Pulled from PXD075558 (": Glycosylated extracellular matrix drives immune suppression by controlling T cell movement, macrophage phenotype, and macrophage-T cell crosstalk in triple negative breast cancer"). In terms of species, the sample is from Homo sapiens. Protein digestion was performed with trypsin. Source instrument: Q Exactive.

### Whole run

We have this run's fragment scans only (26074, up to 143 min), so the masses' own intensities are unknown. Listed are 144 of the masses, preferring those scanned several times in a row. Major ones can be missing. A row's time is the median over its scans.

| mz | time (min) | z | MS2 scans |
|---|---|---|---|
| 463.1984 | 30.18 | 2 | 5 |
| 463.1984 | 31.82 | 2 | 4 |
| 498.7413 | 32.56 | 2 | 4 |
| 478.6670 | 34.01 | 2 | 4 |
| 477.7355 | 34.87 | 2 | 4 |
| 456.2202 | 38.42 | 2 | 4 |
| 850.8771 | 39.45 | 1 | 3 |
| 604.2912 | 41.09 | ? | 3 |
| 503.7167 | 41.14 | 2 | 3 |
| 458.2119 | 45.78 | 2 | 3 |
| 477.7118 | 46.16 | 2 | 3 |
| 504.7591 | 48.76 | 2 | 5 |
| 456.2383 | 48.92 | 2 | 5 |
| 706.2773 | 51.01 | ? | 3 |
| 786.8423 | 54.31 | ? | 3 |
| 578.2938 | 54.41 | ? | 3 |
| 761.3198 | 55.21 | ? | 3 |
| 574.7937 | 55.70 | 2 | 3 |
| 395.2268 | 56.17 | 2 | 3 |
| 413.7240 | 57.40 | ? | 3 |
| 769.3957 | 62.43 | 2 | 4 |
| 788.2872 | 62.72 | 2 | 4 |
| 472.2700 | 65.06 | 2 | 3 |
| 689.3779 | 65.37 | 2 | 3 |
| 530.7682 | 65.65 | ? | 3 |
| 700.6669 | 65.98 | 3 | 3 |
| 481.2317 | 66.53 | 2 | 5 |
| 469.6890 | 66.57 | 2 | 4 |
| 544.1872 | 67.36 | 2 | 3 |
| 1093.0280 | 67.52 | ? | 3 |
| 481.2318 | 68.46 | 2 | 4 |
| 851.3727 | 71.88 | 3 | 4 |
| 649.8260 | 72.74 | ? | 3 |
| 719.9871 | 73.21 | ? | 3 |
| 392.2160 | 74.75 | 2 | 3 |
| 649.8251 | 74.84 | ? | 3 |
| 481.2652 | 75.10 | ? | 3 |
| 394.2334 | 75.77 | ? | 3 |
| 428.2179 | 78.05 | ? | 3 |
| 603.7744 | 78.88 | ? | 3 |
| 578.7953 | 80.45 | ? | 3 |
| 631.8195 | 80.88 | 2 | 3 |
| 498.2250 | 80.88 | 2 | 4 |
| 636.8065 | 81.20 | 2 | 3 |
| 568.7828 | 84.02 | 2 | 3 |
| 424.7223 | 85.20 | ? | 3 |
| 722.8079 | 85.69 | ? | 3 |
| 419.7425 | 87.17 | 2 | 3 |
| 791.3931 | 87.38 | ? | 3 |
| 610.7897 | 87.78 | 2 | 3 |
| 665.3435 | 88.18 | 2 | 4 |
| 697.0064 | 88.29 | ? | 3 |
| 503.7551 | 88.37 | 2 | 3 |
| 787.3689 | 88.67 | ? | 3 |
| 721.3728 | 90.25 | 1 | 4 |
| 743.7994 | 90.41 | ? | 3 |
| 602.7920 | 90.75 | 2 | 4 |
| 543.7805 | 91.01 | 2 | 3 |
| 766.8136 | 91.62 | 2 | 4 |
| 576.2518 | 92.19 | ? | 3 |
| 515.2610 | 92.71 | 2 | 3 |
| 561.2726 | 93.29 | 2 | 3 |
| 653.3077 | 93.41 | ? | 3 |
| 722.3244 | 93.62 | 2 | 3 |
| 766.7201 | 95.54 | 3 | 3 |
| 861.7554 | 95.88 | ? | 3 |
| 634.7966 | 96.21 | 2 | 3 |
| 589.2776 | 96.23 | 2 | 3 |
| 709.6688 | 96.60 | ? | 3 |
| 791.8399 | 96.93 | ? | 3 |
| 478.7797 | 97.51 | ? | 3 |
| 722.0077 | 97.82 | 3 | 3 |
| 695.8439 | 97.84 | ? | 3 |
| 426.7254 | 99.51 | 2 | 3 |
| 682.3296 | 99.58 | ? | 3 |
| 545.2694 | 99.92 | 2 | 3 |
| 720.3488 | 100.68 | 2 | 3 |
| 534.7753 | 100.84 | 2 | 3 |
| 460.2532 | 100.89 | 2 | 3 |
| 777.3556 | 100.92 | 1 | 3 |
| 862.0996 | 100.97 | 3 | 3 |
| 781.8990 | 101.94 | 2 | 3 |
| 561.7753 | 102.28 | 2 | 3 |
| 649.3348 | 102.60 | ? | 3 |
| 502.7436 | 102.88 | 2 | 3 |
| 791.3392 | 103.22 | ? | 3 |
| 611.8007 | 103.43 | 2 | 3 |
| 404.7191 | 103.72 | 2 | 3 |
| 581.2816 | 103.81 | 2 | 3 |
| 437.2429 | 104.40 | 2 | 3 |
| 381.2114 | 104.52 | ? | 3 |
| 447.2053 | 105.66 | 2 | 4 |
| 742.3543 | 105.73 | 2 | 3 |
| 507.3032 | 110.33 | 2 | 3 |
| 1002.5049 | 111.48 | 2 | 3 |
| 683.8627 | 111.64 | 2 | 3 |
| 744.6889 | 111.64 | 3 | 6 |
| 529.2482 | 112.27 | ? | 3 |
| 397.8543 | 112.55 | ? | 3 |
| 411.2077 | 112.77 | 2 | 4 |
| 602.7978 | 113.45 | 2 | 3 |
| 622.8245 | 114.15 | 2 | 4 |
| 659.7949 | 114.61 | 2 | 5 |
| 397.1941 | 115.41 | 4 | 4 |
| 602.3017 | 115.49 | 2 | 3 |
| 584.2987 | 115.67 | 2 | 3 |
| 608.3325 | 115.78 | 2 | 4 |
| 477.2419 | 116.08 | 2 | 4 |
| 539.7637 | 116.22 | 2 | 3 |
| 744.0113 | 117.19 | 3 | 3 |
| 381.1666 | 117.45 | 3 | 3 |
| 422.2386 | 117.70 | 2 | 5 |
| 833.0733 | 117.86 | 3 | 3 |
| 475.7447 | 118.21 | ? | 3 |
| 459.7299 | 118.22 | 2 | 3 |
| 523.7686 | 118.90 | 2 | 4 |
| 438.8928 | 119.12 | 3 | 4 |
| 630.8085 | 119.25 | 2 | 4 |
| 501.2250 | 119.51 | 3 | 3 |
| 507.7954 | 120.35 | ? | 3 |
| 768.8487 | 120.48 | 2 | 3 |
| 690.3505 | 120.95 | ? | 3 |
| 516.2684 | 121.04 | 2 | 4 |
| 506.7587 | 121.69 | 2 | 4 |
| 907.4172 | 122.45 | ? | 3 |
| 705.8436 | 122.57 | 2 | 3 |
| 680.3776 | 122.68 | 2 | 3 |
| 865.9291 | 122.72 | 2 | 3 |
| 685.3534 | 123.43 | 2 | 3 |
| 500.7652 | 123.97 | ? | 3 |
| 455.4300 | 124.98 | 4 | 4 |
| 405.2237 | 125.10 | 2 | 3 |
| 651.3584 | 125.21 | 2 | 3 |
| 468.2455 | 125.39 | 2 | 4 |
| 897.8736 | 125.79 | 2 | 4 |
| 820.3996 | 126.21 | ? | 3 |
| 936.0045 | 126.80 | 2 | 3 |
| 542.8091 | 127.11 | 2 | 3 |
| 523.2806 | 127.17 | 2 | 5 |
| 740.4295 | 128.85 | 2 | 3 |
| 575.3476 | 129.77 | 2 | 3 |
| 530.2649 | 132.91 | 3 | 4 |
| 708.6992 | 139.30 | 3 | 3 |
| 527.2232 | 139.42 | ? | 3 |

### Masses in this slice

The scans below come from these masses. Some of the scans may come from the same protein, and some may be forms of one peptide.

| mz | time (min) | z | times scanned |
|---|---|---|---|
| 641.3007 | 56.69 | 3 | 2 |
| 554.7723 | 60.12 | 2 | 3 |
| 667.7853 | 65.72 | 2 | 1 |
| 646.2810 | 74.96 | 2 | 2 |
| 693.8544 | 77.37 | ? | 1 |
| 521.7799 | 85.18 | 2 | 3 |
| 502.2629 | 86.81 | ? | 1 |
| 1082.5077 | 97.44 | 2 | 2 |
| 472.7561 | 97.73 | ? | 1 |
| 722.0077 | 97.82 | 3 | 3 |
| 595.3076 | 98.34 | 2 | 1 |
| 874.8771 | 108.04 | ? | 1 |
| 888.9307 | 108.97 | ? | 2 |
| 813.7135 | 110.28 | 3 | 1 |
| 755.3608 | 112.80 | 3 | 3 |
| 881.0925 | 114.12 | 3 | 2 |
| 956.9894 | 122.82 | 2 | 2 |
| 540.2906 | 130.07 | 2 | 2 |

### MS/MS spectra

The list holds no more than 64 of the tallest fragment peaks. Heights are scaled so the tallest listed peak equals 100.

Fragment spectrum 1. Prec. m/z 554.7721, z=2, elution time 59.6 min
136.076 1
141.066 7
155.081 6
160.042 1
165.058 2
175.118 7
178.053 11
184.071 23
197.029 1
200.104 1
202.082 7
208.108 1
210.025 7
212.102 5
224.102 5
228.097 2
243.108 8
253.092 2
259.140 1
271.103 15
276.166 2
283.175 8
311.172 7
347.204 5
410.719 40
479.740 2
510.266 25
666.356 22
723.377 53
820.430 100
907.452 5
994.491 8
Assigned peaks:
| m/z | ion |
|---|---|
| 175.118 | y1 +R |
| 820.430 | y8 |
| 410.719 | y8^2 |
| 907.452 | y9 +S |
| 994.491 | y10 +S |
| 202.082 | b2 +NS |
| 184.071 | b2-H2O |
| 271.103 | b3-H2O |
| 155.081 | internal GP |
Leading candidate: NSSISGPFGSR
Match confidence: 0.55
Other candidates: none close

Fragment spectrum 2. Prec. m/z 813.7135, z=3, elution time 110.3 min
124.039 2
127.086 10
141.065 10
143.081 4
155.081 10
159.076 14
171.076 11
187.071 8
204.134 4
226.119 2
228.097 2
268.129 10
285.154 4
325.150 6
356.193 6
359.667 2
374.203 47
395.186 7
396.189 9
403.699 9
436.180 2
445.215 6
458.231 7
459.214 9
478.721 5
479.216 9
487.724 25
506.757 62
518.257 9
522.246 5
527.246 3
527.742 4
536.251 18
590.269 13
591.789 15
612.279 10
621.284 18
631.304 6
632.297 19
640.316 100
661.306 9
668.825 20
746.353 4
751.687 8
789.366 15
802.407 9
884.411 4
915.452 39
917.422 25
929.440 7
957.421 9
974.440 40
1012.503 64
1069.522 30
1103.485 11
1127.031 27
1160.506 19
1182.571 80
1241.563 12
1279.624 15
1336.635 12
Assigned peaks:
| m/z | ion |
|---|---|
| 204.134 | y2 +GK |
| 374.203 | y4 +P[+15.9949]G |
| 518.257 | y6 +GS |
| 632.297 | y7 +N |
| 802.407 | y9 +GI |
| 915.452 | y10 +P[+15.9949] |
| 458.231 | y10^2 |
| 1012.503 | y11 +P |
| 506.757 | y11^2 |
| 1069.522 | y12 +G |
| 1182.571 | y13 +P[+15.9949] |
| 591.789 | y13^2 |
| 1279.624 | y14 +P |
| 640.316 | y14^2 |
| 1336.635 | y15 +G |
| 668.825 | y15^2 |
| 929.440 | y21^2 |
| 1127.031 | y25^2 |
| 751.687 | y25^3 |
| 187.071 | b2 +GE |
| 1103.485 | b12 |
| 1160.506 | b13 +G |
| 356.193 | y4-H2O |
| 631.304 | y14-H2O^2 |
| 436.180 | b5-H2O |
| 957.421 | b11-H2O |
| 479.216 | b11-H2O^2 |
| 159.076 | a2 |
| 127.086 | internal GP-CO |
| 143.081 | internal P[+15.9949]G-CO |
| 155.081 | internal GP |
| 171.076 | internal P[+15.9949]G |
| 226.119 | internal PQ |
| 228.097 | internal P[+15.9949]GG |
| 268.129 | internal P[+15.9949]GP |
| 285.154 | internal GIN |
| 325.150 | internal GPP[+15.9949]G |
| 396.189 | internal P[+15.9949]GPQ |
| 590.269 | internal P[+15.9949]GPQGH |
Leading candidate: GEP[+15.9949]GPQGHAGAQGPP[+15.9949]GPP[+15.9949]GINGSP[+15.9949]GGK
Match confidence: 0.70
Other candidates: none close

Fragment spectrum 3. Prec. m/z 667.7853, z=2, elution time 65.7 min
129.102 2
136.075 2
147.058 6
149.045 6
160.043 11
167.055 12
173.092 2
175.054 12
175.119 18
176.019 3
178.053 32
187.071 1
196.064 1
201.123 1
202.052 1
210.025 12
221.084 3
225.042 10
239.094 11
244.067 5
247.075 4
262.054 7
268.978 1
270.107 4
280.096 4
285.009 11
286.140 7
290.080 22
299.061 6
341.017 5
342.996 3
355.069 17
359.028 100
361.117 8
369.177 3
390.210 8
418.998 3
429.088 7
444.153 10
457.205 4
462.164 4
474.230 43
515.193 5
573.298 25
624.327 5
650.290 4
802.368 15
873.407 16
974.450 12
Assigned peaks:
| m/z | ion |
|---|---|
| 175.119 | y1 +R |
| 474.230 | y4 +PSD |
| 573.298 | y5 +V |
| 802.368 | y7 +ND |
| 873.407 | y8 +A |
| 974.450 | y9 +T |
| 175.054 | b1 +[+43.0058]-M |
| 290.080 | b2 +D |
| 361.117 | b3 +A |
| 462.164 | b4 +T |
| 457.205 | y4-NH3 |
| 444.153 | b4-H2O |
| 515.193 | b5-H2O |
| 147.058 | a1 |
Leading candidate: [+43.0058]-MDATANDVPSDR
Match confidence: 0.90
Other candidates: none close

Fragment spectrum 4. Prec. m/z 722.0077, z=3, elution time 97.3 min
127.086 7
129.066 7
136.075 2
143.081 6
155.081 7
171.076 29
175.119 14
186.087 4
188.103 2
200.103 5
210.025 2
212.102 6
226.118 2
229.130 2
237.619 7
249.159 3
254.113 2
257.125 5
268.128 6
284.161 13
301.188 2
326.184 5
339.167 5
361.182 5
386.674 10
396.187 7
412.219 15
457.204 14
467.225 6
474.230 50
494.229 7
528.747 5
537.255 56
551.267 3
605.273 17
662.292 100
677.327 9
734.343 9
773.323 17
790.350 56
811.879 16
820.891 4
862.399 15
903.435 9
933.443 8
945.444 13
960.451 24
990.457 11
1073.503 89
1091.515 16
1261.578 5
Assigned peaks:
| m/z | ion |
|---|---|
| 175.119 | y1 +R |
| 361.182 | y3 +GE |
| 474.230 | y4 +P[+15.9949] |
| 237.619 | y4^2 |
| 605.273 | y5 +M |
| 662.292 | y6 +G |
| 790.350 | y7 +Q |
| 903.435 | y8 +L |
| 960.451 | y9 +G |
| 1073.503 | y10 +P[+15.9949] |
| 537.255 | y10^2 |
| 820.891 | y17^2 |
| 129.066 | b2 +GA |
| 200.103 | b3 +A |
| 257.125 | b4 +G |
| 467.225 | b6 +PP[+15.9949] |
| 734.343 | b9 +GPP[+15.9949] |
| 862.399 | b11 +GA |
| 933.443 | b12 +A |
| 990.457 | b13 +G |
| 1091.515 | b14 +T |
| 1261.578 | b16 +P[+15.9949]G |
| 457.204 | y4-NH3 |
| 773.323 | y7-NH3 |
| 386.674 | y7-H2O^2 |
| 528.747 | y10-NH3^2 |
| 811.879 | y17-H2O^2 |
| 945.444 | y20-H2O^2 |
| 229.130 | a4 |
| 127.086 | internal GP-CO |
| 143.081 | internal AA |
| 155.081 | internal GP |
| 171.076 | internal P[+15.9949]G |
| 186.087 | internal QG |
| 226.118 | internal AGP |
| 268.128 | internal GPP[+15.9949] |
| 284.161 | internal P[+15.9949]GL |
| 339.167 | internal AGPP[+15.9949] |
| 412.219 | internal P[+15.9949]GLQ |
Leading candidate: GAAGPP[+15.9949]GPP[+15.9949]GAAGTP[+15.9949]GLQGMP[+15.9949]GER
Match confidence: 0.65
Other candidates: none close

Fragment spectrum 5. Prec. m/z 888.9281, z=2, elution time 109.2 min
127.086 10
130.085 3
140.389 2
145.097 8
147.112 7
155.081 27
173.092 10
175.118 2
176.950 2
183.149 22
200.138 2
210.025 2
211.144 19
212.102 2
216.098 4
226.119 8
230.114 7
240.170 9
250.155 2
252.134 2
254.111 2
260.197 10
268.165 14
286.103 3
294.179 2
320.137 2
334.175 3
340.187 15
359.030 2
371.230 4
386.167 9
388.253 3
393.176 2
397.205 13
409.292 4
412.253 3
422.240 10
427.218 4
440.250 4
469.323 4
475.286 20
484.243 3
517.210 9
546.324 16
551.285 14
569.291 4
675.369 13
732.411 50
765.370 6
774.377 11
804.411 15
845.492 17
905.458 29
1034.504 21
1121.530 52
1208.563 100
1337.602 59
Assigned peaks:
| m/z | ion |
|---|---|
| 147.112 | y1 +K |
| 260.197 | y2 +L |
| 388.253 | y3 +Q |
| 475.286 | y4 +S |
| 546.324 | y5 +A |
| 675.369 | y6 +E |
| 804.411 | y7 +E |
| 905.458 | y8 +T |
| 1034.504 | y9 +E |
| 1121.530 | y10 +S |
| 1208.563 | y11 +S |
| 1337.602 | y12 +E |
| 774.377 | y14^2 +PL |
| 173.092 | b2 +TA |
| 230.114 | b3 +G |
| 440.250 | b5 +PL |
| 569.291 | b6 +E |
| 130.085 | y1-NH3 |
| 371.230 | y3-NH3 |
| 765.370 | y14-H2O^2 |
| 155.081 | b2-H2O |
| 212.102 | b3-H2O |
| 422.240 | b5-H2O |
| 551.285 | b6-H2O |
| 145.097 | a2 |
| 412.253 | a5 |
| 183.149 | internal PL-CO |
| 211.144 | internal PL |
| 216.098 | internal SQ |
| 226.119 | internal AGP |
| 268.165 | internal GPL |
| 340.187 | internal PLE |
| 397.205 | internal GPLE |
| 427.218 | internal PLES |
Leading candidate: TAGPLESSETEEASQLK
Match confidence: 0.99
Other candidates: none close

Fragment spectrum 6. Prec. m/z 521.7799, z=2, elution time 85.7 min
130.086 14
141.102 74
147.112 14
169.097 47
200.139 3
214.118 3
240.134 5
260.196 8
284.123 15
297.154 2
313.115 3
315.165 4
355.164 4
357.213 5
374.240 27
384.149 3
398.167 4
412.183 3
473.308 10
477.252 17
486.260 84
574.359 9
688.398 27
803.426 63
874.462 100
Assigned peaks: none
Leading candidate: no peptide assigned

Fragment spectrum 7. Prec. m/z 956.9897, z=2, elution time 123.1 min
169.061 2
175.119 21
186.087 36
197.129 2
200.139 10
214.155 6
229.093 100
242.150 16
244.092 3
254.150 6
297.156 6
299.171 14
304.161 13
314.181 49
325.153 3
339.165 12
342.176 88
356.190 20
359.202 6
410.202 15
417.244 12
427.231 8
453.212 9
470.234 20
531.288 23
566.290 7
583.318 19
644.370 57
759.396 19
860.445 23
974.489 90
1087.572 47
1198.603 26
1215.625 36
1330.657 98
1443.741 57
Assigned peaks:
| m/z | ion |
|---|---|
| 175.119 | y1 +R |
| 304.161 | y2 +E |
| 417.244 | y3 +L |
| 531.288 | y4 +N |
| 644.370 | y5 +L |
| 759.396 | y6 +D |
| 860.445 | y7 +T |
| 974.489 | y8 +N |
| 1087.572 | y9 +I |
| 1215.625 | y10 +Q |
| 1330.657 | y11 +D |
| 1443.741 | y12 +I |
| 229.093 | b2 +[+43.0058]-AN |
| 342.176 | b3 +L |
| 470.234 | b4 +Q |
| 583.318 | b5 +I |
| 1198.603 | y10-NH3 |
| 325.153 | b3-NH3 |
| 453.212 | b4-NH3 |
| 566.290 | b5-NH3 |
| 314.181 | a3 |
| 214.155 | internal LQ-CO |
| 242.150 | internal LQ |
| 244.092 | internal DQ |
| 356.190 | internal NLQ |
Leading candidate: [+43.0058]-ANLQIDQINTDLNLER
Match confidence: 0.70
Other candidates: none close

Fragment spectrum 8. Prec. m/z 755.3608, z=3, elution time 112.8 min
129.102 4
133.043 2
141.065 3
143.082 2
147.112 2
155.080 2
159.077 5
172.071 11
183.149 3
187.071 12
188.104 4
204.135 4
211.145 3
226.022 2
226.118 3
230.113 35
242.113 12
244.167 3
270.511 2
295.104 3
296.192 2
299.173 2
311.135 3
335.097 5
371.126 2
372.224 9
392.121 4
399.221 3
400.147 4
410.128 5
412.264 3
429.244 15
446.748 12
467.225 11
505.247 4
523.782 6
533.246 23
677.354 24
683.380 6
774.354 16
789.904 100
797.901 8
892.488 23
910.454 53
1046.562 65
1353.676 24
Assigned peaks:
| m/z | ion |
|---|---|
| 147.112 | y1 +K |
| 204.135 | y2 +G |
| 372.224 | y4 +PA |
| 429.244 | y5 +G |
| 892.488 | y10 |
| 446.748 | y10^2 |
| 1046.562 | y12 +PG |
| 523.782 | y12^2 |
| 677.354 | y15^2 +P[+15.9949]GH |
| 789.904 | y18^2 +PGA |
| 910.454 | y21^2 +P[+15.9949]GA |
| 187.071 | b2 +GE |
| 129.102 | y1-H2O |
| 159.077 | a2 |
| 155.080 | internal PG |
| 172.071 | internal NG |
| 226.118 | internal GAP |
| 242.113 | internal P[+15.9949]GA |
| 467.225 | internal P[+15.9949]GAPGA |
| 533.246 | internal PGAP[+15.9949]GH |
Leading candidate: GENGSP[+15.9949]GAPGAP[+15.9949]GHPGPP[+15.9949]GPVGPAGK
Match confidence: 0.30
Other candidates: none close

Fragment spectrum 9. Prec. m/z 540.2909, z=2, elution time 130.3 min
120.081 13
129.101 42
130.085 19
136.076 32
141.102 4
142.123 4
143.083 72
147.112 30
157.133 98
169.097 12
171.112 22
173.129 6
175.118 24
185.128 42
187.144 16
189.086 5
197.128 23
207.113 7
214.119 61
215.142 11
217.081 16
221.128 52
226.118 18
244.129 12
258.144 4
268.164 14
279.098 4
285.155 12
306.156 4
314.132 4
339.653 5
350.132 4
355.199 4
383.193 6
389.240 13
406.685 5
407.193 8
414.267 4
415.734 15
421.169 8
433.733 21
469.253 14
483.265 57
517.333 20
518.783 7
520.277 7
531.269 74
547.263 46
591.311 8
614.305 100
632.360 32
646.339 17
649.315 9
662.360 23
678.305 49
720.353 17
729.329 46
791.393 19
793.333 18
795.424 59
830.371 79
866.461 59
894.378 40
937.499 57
Assigned peaks:
| m/z | ion |
|---|---|
| 147.112 | y1 +K |
| 389.240 | y3 +LE |
| 517.333 | y4 +K |
| 632.360 | y5 +D |
| 795.424 | y6 +Y |
| 866.461 | y7 +A |
| 433.733 | y7^2 |
| 937.499 | y8 +A |
| 469.253 | y8^2 |
| 143.083 | b1 +[+43.0058]-V |
| 214.119 | b2 +A |
| 285.155 | b3 +A |
| 129.101 | y1-H2O |
| 130.085 | y1-NH3 |
| 258.144 | y2-H2O |
| 350.132 | internal AYD |
| 407.193 | internal YDK |
| 421.169 | internal AAYD |
| 520.277 | internal YDKL |
| 136.076 | Y immonium |
Leading candidate: [+43.0058]-VAAYDKLEK
Match confidence: 0.85
Other candidates: none close

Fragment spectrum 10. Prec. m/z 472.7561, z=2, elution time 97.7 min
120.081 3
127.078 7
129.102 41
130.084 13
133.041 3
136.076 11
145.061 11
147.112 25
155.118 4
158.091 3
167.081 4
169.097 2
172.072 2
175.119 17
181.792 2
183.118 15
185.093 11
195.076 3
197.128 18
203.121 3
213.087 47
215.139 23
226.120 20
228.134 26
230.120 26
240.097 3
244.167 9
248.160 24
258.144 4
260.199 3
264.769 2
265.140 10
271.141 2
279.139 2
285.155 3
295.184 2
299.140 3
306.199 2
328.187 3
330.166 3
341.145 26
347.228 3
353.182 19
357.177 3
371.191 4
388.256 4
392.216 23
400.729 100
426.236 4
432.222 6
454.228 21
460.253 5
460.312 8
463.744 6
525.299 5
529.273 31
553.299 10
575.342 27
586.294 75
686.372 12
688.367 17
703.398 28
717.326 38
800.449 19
Assigned peaks:
| m/z | ion |
|---|---|
| 147.112 | y1 +K |
| 248.160 | y2 +T |
| 347.228 | y3 +V |
| 460.312 | y4 +L |
| 575.342 | y5 +D |
| 703.398 | y6 +Q |
| 800.449 | y7 +P |
| 400.729 | y7^2 |
| 145.061 | b2 +GS |
| 129.102 | y1-H2O |
| 130.084 | y1-NH3 |
| 686.372 | y6-NH3 |
| 392.216 | y7-NH3^2 |
| 328.187 | internal DLV |
| 341.145 | internal PQD |
| 357.177 | internal QDL |
| 454.228 | internal PQDL |
| 553.299 | internal PQDLV |
Leading candidate: GSPQDLVTK
Match confidence: 0.99
Other candidates: none close

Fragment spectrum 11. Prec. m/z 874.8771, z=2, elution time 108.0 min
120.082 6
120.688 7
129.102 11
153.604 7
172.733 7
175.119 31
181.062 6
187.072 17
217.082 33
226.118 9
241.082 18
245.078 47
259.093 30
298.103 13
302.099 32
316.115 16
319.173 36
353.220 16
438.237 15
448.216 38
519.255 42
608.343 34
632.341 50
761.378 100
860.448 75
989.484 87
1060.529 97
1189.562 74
Assigned peaks:
| m/z | ion |
|---|---|
| 175.119 | y1 +R |
| 319.173 | y3 +SG |
| 448.216 | y4 +E |
| 519.255 | y5 +A |
| 632.341 | y6 +L |
| 761.378 | y7 +E |
| 860.448 | y8 +V |
| 989.484 | y9 +E |
| 1060.529 | y10 +A |
| 1189.562 | y11 +E |
| 245.078 | b2 +DE |
| 302.099 | b3 +G |
| 217.082 | a2 |
| 187.072 | internal EG |
| 241.082 | internal EE-H2O |
| 259.093 | internal EE |
| 298.103 | internal EGE-H2O |
| 316.115 | internal EGE |
Leading candidate: DEGEEEAEVELAESGR
Match confidence: 0.99
Other candidates: none close

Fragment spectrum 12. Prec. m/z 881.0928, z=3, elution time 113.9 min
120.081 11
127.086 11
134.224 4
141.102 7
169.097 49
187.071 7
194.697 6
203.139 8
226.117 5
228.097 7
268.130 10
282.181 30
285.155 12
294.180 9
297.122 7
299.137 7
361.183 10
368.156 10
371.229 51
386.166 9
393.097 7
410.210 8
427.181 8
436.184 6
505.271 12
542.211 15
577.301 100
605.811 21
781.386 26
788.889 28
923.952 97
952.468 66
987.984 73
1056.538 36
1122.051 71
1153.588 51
Assigned peaks:
| m/z | ion |
|---|---|
| 361.183 | y3 +GER |
| 1056.538 | y10 |
| 1153.588 | y11 +P |
| 577.301 | y11^2 |
| 605.811 | y12^2 +G |
| 923.952 | y20^2 |
| 952.468 | y21^2 +G |
| 987.984 | y22^2 +A |
| 187.071 | b2 +GE |
| 781.386 | y17-H2O^2 |
| 141.102 | internal PA-CO |
| 169.097 | internal PA |
| 226.117 | internal AGP |
| 228.097 | internal P[+15.9949]GG |
| 268.130 | internal GPP[+15.9949] |
| 285.155 | internal QGV |
Leading candidate: GEGGPP[+15.9949]GVAGPP[+15.9949]GGSGPAGPP[+15.9949]GP[+15.9949]QGVKGER
Match confidence: 0.30
Other candidates: none close

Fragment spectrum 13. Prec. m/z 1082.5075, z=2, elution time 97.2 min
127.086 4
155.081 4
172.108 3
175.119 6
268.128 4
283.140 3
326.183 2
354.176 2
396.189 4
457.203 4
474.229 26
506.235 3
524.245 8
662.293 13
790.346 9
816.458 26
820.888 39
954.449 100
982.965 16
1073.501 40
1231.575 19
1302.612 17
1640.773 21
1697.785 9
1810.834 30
Assigned peaks:
| m/z | ion |
|---|---|
| 175.119 | y1 +R |
| 474.229 | y4 +P[+15.9949]GE |
| 662.293 | y6 +GM |
| 790.346 | y7 +Q |
| 1073.501 | y10 +P[+15.9949]GL |
| 1231.575 | y12 +GT |
| 1302.612 | y13 +A |
| 1640.773 | y17 |
| 820.888 | y17^2 |
| 1697.785 | y18 +G |
| 1810.834 | y19 +P[+15.9949] |
| 954.449 | y20^2 +P |
| 982.965 | y21^2 +G |
| 354.176 | b5 |
| 524.245 | b7 +P[+15.9949]G |
| 457.203 | y4-NH3 |
| 506.235 | b7-H2O |
| 172.108 | a3 |
| 326.183 | a5 |
| 127.086 | internal GP-CO |
| 155.081 | internal GP |
| 268.128 | internal GPP[+15.9949] |
Leading candidate: GAAGPP[+15.9949]GPP[+15.9949]GAAGTP[+15.9949]GLQGMP[+15.9949]GER
Match confidence: 0.70
Other candidates: none close

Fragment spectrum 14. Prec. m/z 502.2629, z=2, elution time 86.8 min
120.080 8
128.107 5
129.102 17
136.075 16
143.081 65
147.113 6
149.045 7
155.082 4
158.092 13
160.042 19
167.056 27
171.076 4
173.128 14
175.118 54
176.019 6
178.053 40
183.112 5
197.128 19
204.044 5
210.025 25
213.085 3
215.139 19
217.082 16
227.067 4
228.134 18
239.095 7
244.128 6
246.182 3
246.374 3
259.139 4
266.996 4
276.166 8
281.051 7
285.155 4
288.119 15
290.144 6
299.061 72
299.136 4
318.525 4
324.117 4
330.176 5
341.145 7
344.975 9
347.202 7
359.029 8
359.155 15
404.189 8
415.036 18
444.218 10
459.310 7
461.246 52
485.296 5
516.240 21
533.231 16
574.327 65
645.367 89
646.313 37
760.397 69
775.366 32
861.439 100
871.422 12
Assigned peaks:
| m/z | ion |
|---|---|
| 147.113 | y1 +K |
| 461.246 | y3 +WQ |
| 574.327 | y4 +L |
| 645.367 | y5 +A |
| 760.397 | y6 +D |
| 244.128 | b2 +DK |
| 359.155 | b3 +D |
| 129.102 | y1-H2O |
| 444.218 | y3-NH3 |
| 341.145 | b3-H2O |
Leading candidate: DKDALWQK
Match confidence: 0.98
Other candidates: none close

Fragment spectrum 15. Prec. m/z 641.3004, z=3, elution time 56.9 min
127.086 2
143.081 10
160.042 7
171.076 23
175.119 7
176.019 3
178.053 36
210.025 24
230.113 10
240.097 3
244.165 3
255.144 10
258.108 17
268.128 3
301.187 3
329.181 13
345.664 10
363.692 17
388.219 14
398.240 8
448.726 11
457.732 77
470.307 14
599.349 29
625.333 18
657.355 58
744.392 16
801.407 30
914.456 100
Assigned peaks:
| m/z | ion |
|---|---|
| 244.165 | y2 +PK |
| 301.187 | y3 +G |
| 388.219 | y4 +S |
| 657.355 | y7 +P[+15.9949]GV |
| 329.181 | y7^2 |
| 744.392 | y8 +S |
| 801.407 | y9 +G |
| 914.456 | y10 +P[+15.9949] |
| 457.732 | y10^2 |
| 363.692 | y8-H2O^2 |
| 448.726 | y10-H2O^2 |
| 143.081 | internal P[+15.9949]G-CO |
| 171.076 | internal P[+15.9949]G |
| 230.113 | internal TGA |
| 240.097 | internal P[+15.9949]GS-H2O |
| 258.108 | internal P[+15.9949]GS |
| 268.128 | internal GPP[+15.9949] |
Leading candidate: DGPP[+15.9949]GPAGNTGAP[+15.9949]GSP[+15.9949]GVSGPK
Match confidence: 0.35
Other candidates: none close

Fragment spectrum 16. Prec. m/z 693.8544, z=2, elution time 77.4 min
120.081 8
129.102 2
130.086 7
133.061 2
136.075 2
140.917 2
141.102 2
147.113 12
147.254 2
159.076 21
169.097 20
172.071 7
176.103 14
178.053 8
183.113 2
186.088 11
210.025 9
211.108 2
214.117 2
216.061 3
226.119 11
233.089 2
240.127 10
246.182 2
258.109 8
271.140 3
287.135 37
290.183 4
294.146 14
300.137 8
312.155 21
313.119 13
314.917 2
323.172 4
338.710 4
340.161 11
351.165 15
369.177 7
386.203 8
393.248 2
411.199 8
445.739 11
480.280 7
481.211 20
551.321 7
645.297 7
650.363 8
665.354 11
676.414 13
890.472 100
Assigned peaks:
| m/z | ion |
|---|---|
| 147.113 | y1 +K |
| 246.182 | y2 +V |
| 393.248 | y3 +F |
| 480.280 | y4 +S |
| 551.321 | y5 +A |
| 665.354 | y6 +N |
| 890.472 | y8 +PQ |
| 445.739 | y8^2 |
| 211.108 | b2 +[-17.0265]-QV |
| 312.155 | b3 +T |
| 369.177 | b4 +G |
| 129.102 | y1-H2O |
| 130.086 | y1-NH3 |
| 294.146 | b3-H2O |
| 351.165 | b4-H2O |
| 183.113 | a2 |
| 159.076 | internal TG |
| 186.088 | internal GQ |
| 226.119 | internal QP |
| 287.135 | internal TGQ |
| 340.161 | internal PQN |
| 386.203 | internal VTGQ |
| 411.199 | internal GQPQ |
| 645.297 | internal PQNASF |
| 120.081 | F immonium |
Leading candidate: [-17.0265]-QVTGQPQNASFVK
Match confidence: 0.99
Other candidates: none close

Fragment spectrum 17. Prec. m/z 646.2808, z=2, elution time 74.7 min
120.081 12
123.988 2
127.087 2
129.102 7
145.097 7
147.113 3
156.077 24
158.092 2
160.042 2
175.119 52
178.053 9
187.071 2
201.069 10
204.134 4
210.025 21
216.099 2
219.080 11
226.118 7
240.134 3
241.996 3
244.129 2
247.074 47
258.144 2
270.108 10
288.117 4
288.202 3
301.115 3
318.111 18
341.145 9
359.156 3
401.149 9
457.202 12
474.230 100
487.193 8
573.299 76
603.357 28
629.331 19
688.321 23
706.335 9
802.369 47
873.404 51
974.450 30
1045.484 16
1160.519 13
Compared with scan 3, this peptide measures about 43.01 Da lighter. Recurring here: that scan's y1, y4, y5, y7, y8 and y9. Shifted by that mass: that scan's b2 to 247.074, b3 to 318.111.
Assigned peaks:
| m/z | ion |
|---|---|
| 175.119 | y1 +R |
| 474.230 | y4 +PSD |
| 573.299 | y5 +V |
| 688.321 | y6 +D |
| 802.369 | y7 +N |
| 873.404 | y8 +A |
| 974.450 | y9 +T |
| 1045.484 | y10 +A |
| 1160.519 | y11 +D |
| 247.074 | b2 +MD |
| 318.111 | b3 +A |
| 158.092 | y1-NH3 |
| 457.202 | y4-NH3 |
| 401.149 | b4-H2O |
| 219.080 | a2 |
| 187.071 | internal DA |
| 226.118 | internal ATA-H2O |
| 244.129 | internal ATA |
| 270.108 | internal DAT-H2O |
| 288.117 | internal DAT |
| 301.115 | internal AND |
| 359.156 | internal DATA |
Leading candidate: MDATANDVPSDR
Match confidence: 0.99
Other candidates: none close

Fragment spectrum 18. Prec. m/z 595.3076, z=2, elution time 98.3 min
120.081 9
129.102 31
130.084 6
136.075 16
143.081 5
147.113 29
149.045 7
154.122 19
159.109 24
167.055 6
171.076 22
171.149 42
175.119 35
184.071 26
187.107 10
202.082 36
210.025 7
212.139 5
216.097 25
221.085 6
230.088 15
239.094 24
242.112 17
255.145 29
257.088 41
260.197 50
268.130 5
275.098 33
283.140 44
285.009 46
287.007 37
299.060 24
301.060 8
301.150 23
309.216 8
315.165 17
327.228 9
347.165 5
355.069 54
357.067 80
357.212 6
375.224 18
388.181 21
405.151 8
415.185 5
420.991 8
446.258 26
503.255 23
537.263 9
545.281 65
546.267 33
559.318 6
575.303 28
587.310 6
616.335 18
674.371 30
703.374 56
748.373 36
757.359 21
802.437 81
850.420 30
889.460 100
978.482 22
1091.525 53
Assigned peaks:
| m/z | ion |
|---|---|
| 147.113 | y1 +K |
| 260.197 | y2 +L |
| 375.224 | y3 +D |
| 446.258 | y4 +A |
| 575.303 | y5 +E |
| 674.371 | y6 +V |
| 802.437 | y7 +Q |
| 889.460 | y8 +S |
| 202.082 | b2 +[+43.0058]-AS |
| 301.150 | b3 +V |
| 388.181 | b4 +S |
| 129.102 | y1-H2O |
| 130.084 | y1-NH3 |
| 357.212 | y3-H2O |
| 184.071 | b2-H2O |
| 283.140 | b3-H2O |
| 315.165 | internal VSQ |
| 415.185 | internal VEAD |
Leading candidate: [+43.0058]-ASVSQVEADLK
Match confidence: 0.85
Other candidates: none close

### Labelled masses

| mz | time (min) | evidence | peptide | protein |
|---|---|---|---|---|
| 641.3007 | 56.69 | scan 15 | DGPP[+15.9949]GPAGNTGAP[+15.9949]GSP[+15.9949]GVSGPK (only a guess) | COL3A1, if the peptide is right |
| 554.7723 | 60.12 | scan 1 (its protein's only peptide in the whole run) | NSSISGPFGSR (uncertain) | PWP1, if the peptide is right (rests on one peptide) |
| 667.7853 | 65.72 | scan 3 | [+43.0058]-MDATANDVPSDR | PDIA4 |
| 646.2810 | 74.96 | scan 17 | MDATANDVPSDR | PDIA4 |
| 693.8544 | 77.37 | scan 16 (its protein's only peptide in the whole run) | [-17.0265]-QVTGQPQNASFVK | TOR1AIP1 (rests on one peptide) |
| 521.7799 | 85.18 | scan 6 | no label | - |
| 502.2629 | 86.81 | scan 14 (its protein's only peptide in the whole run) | DKDALWQK | FYCO1 (rests on one peptide) |
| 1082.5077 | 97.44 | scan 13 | GAAGPP[+15.9949]GPP[+15.9949]GAAGTP[+15.9949]GLQGMP[+15.9949]GER (uncertain) | COL3A1, if the peptide is right |
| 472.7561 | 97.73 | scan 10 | GSPQDLVTK | COL12A1 |
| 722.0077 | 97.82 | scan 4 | GAAGPP[+15.9949]GPP[+15.9949]GAAGTP[+15.9949]GLQGMP[+15.9949]GER (uncertain) | COL3A1, if the peptide is right |
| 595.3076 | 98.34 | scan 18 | [+43.0058]-ASVSQVEADLK | CKAP4 |
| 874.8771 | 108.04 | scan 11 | DEGEEEAEVELAESGR | MYH14 |
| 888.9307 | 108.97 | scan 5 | TAGPLESSETEEASQLK | RRBP1 |
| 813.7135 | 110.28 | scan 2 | GEP[+15.9949]GPQGHAGAQGPP[+15.9949]GPP[+15.9949]GINGSP[+15.9949]GGK (uncertain) | COL3A1, if the peptide is right |
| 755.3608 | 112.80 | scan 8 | GENGSP[+15.9949]GAPGAP[+15.9949]GHPGPP[+15.9949]GPVGPAGK (only a guess) | COL3A1, if the peptide is right |
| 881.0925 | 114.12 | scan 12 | GEGGPP[+15.9949]GVAGPP[+15.9949]GGSGPAGPP[+15.9949]GP[+15.9949]QGVKGER (only a guess) | COL3A1, if the peptide is right |
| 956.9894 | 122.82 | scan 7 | [+43.0058]-ANLQIDQINTDLNLER (uncertain) | MYH9, if the peptide is right |
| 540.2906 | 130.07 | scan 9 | [+43.0058]-VAAYDKLEK | MYH9 |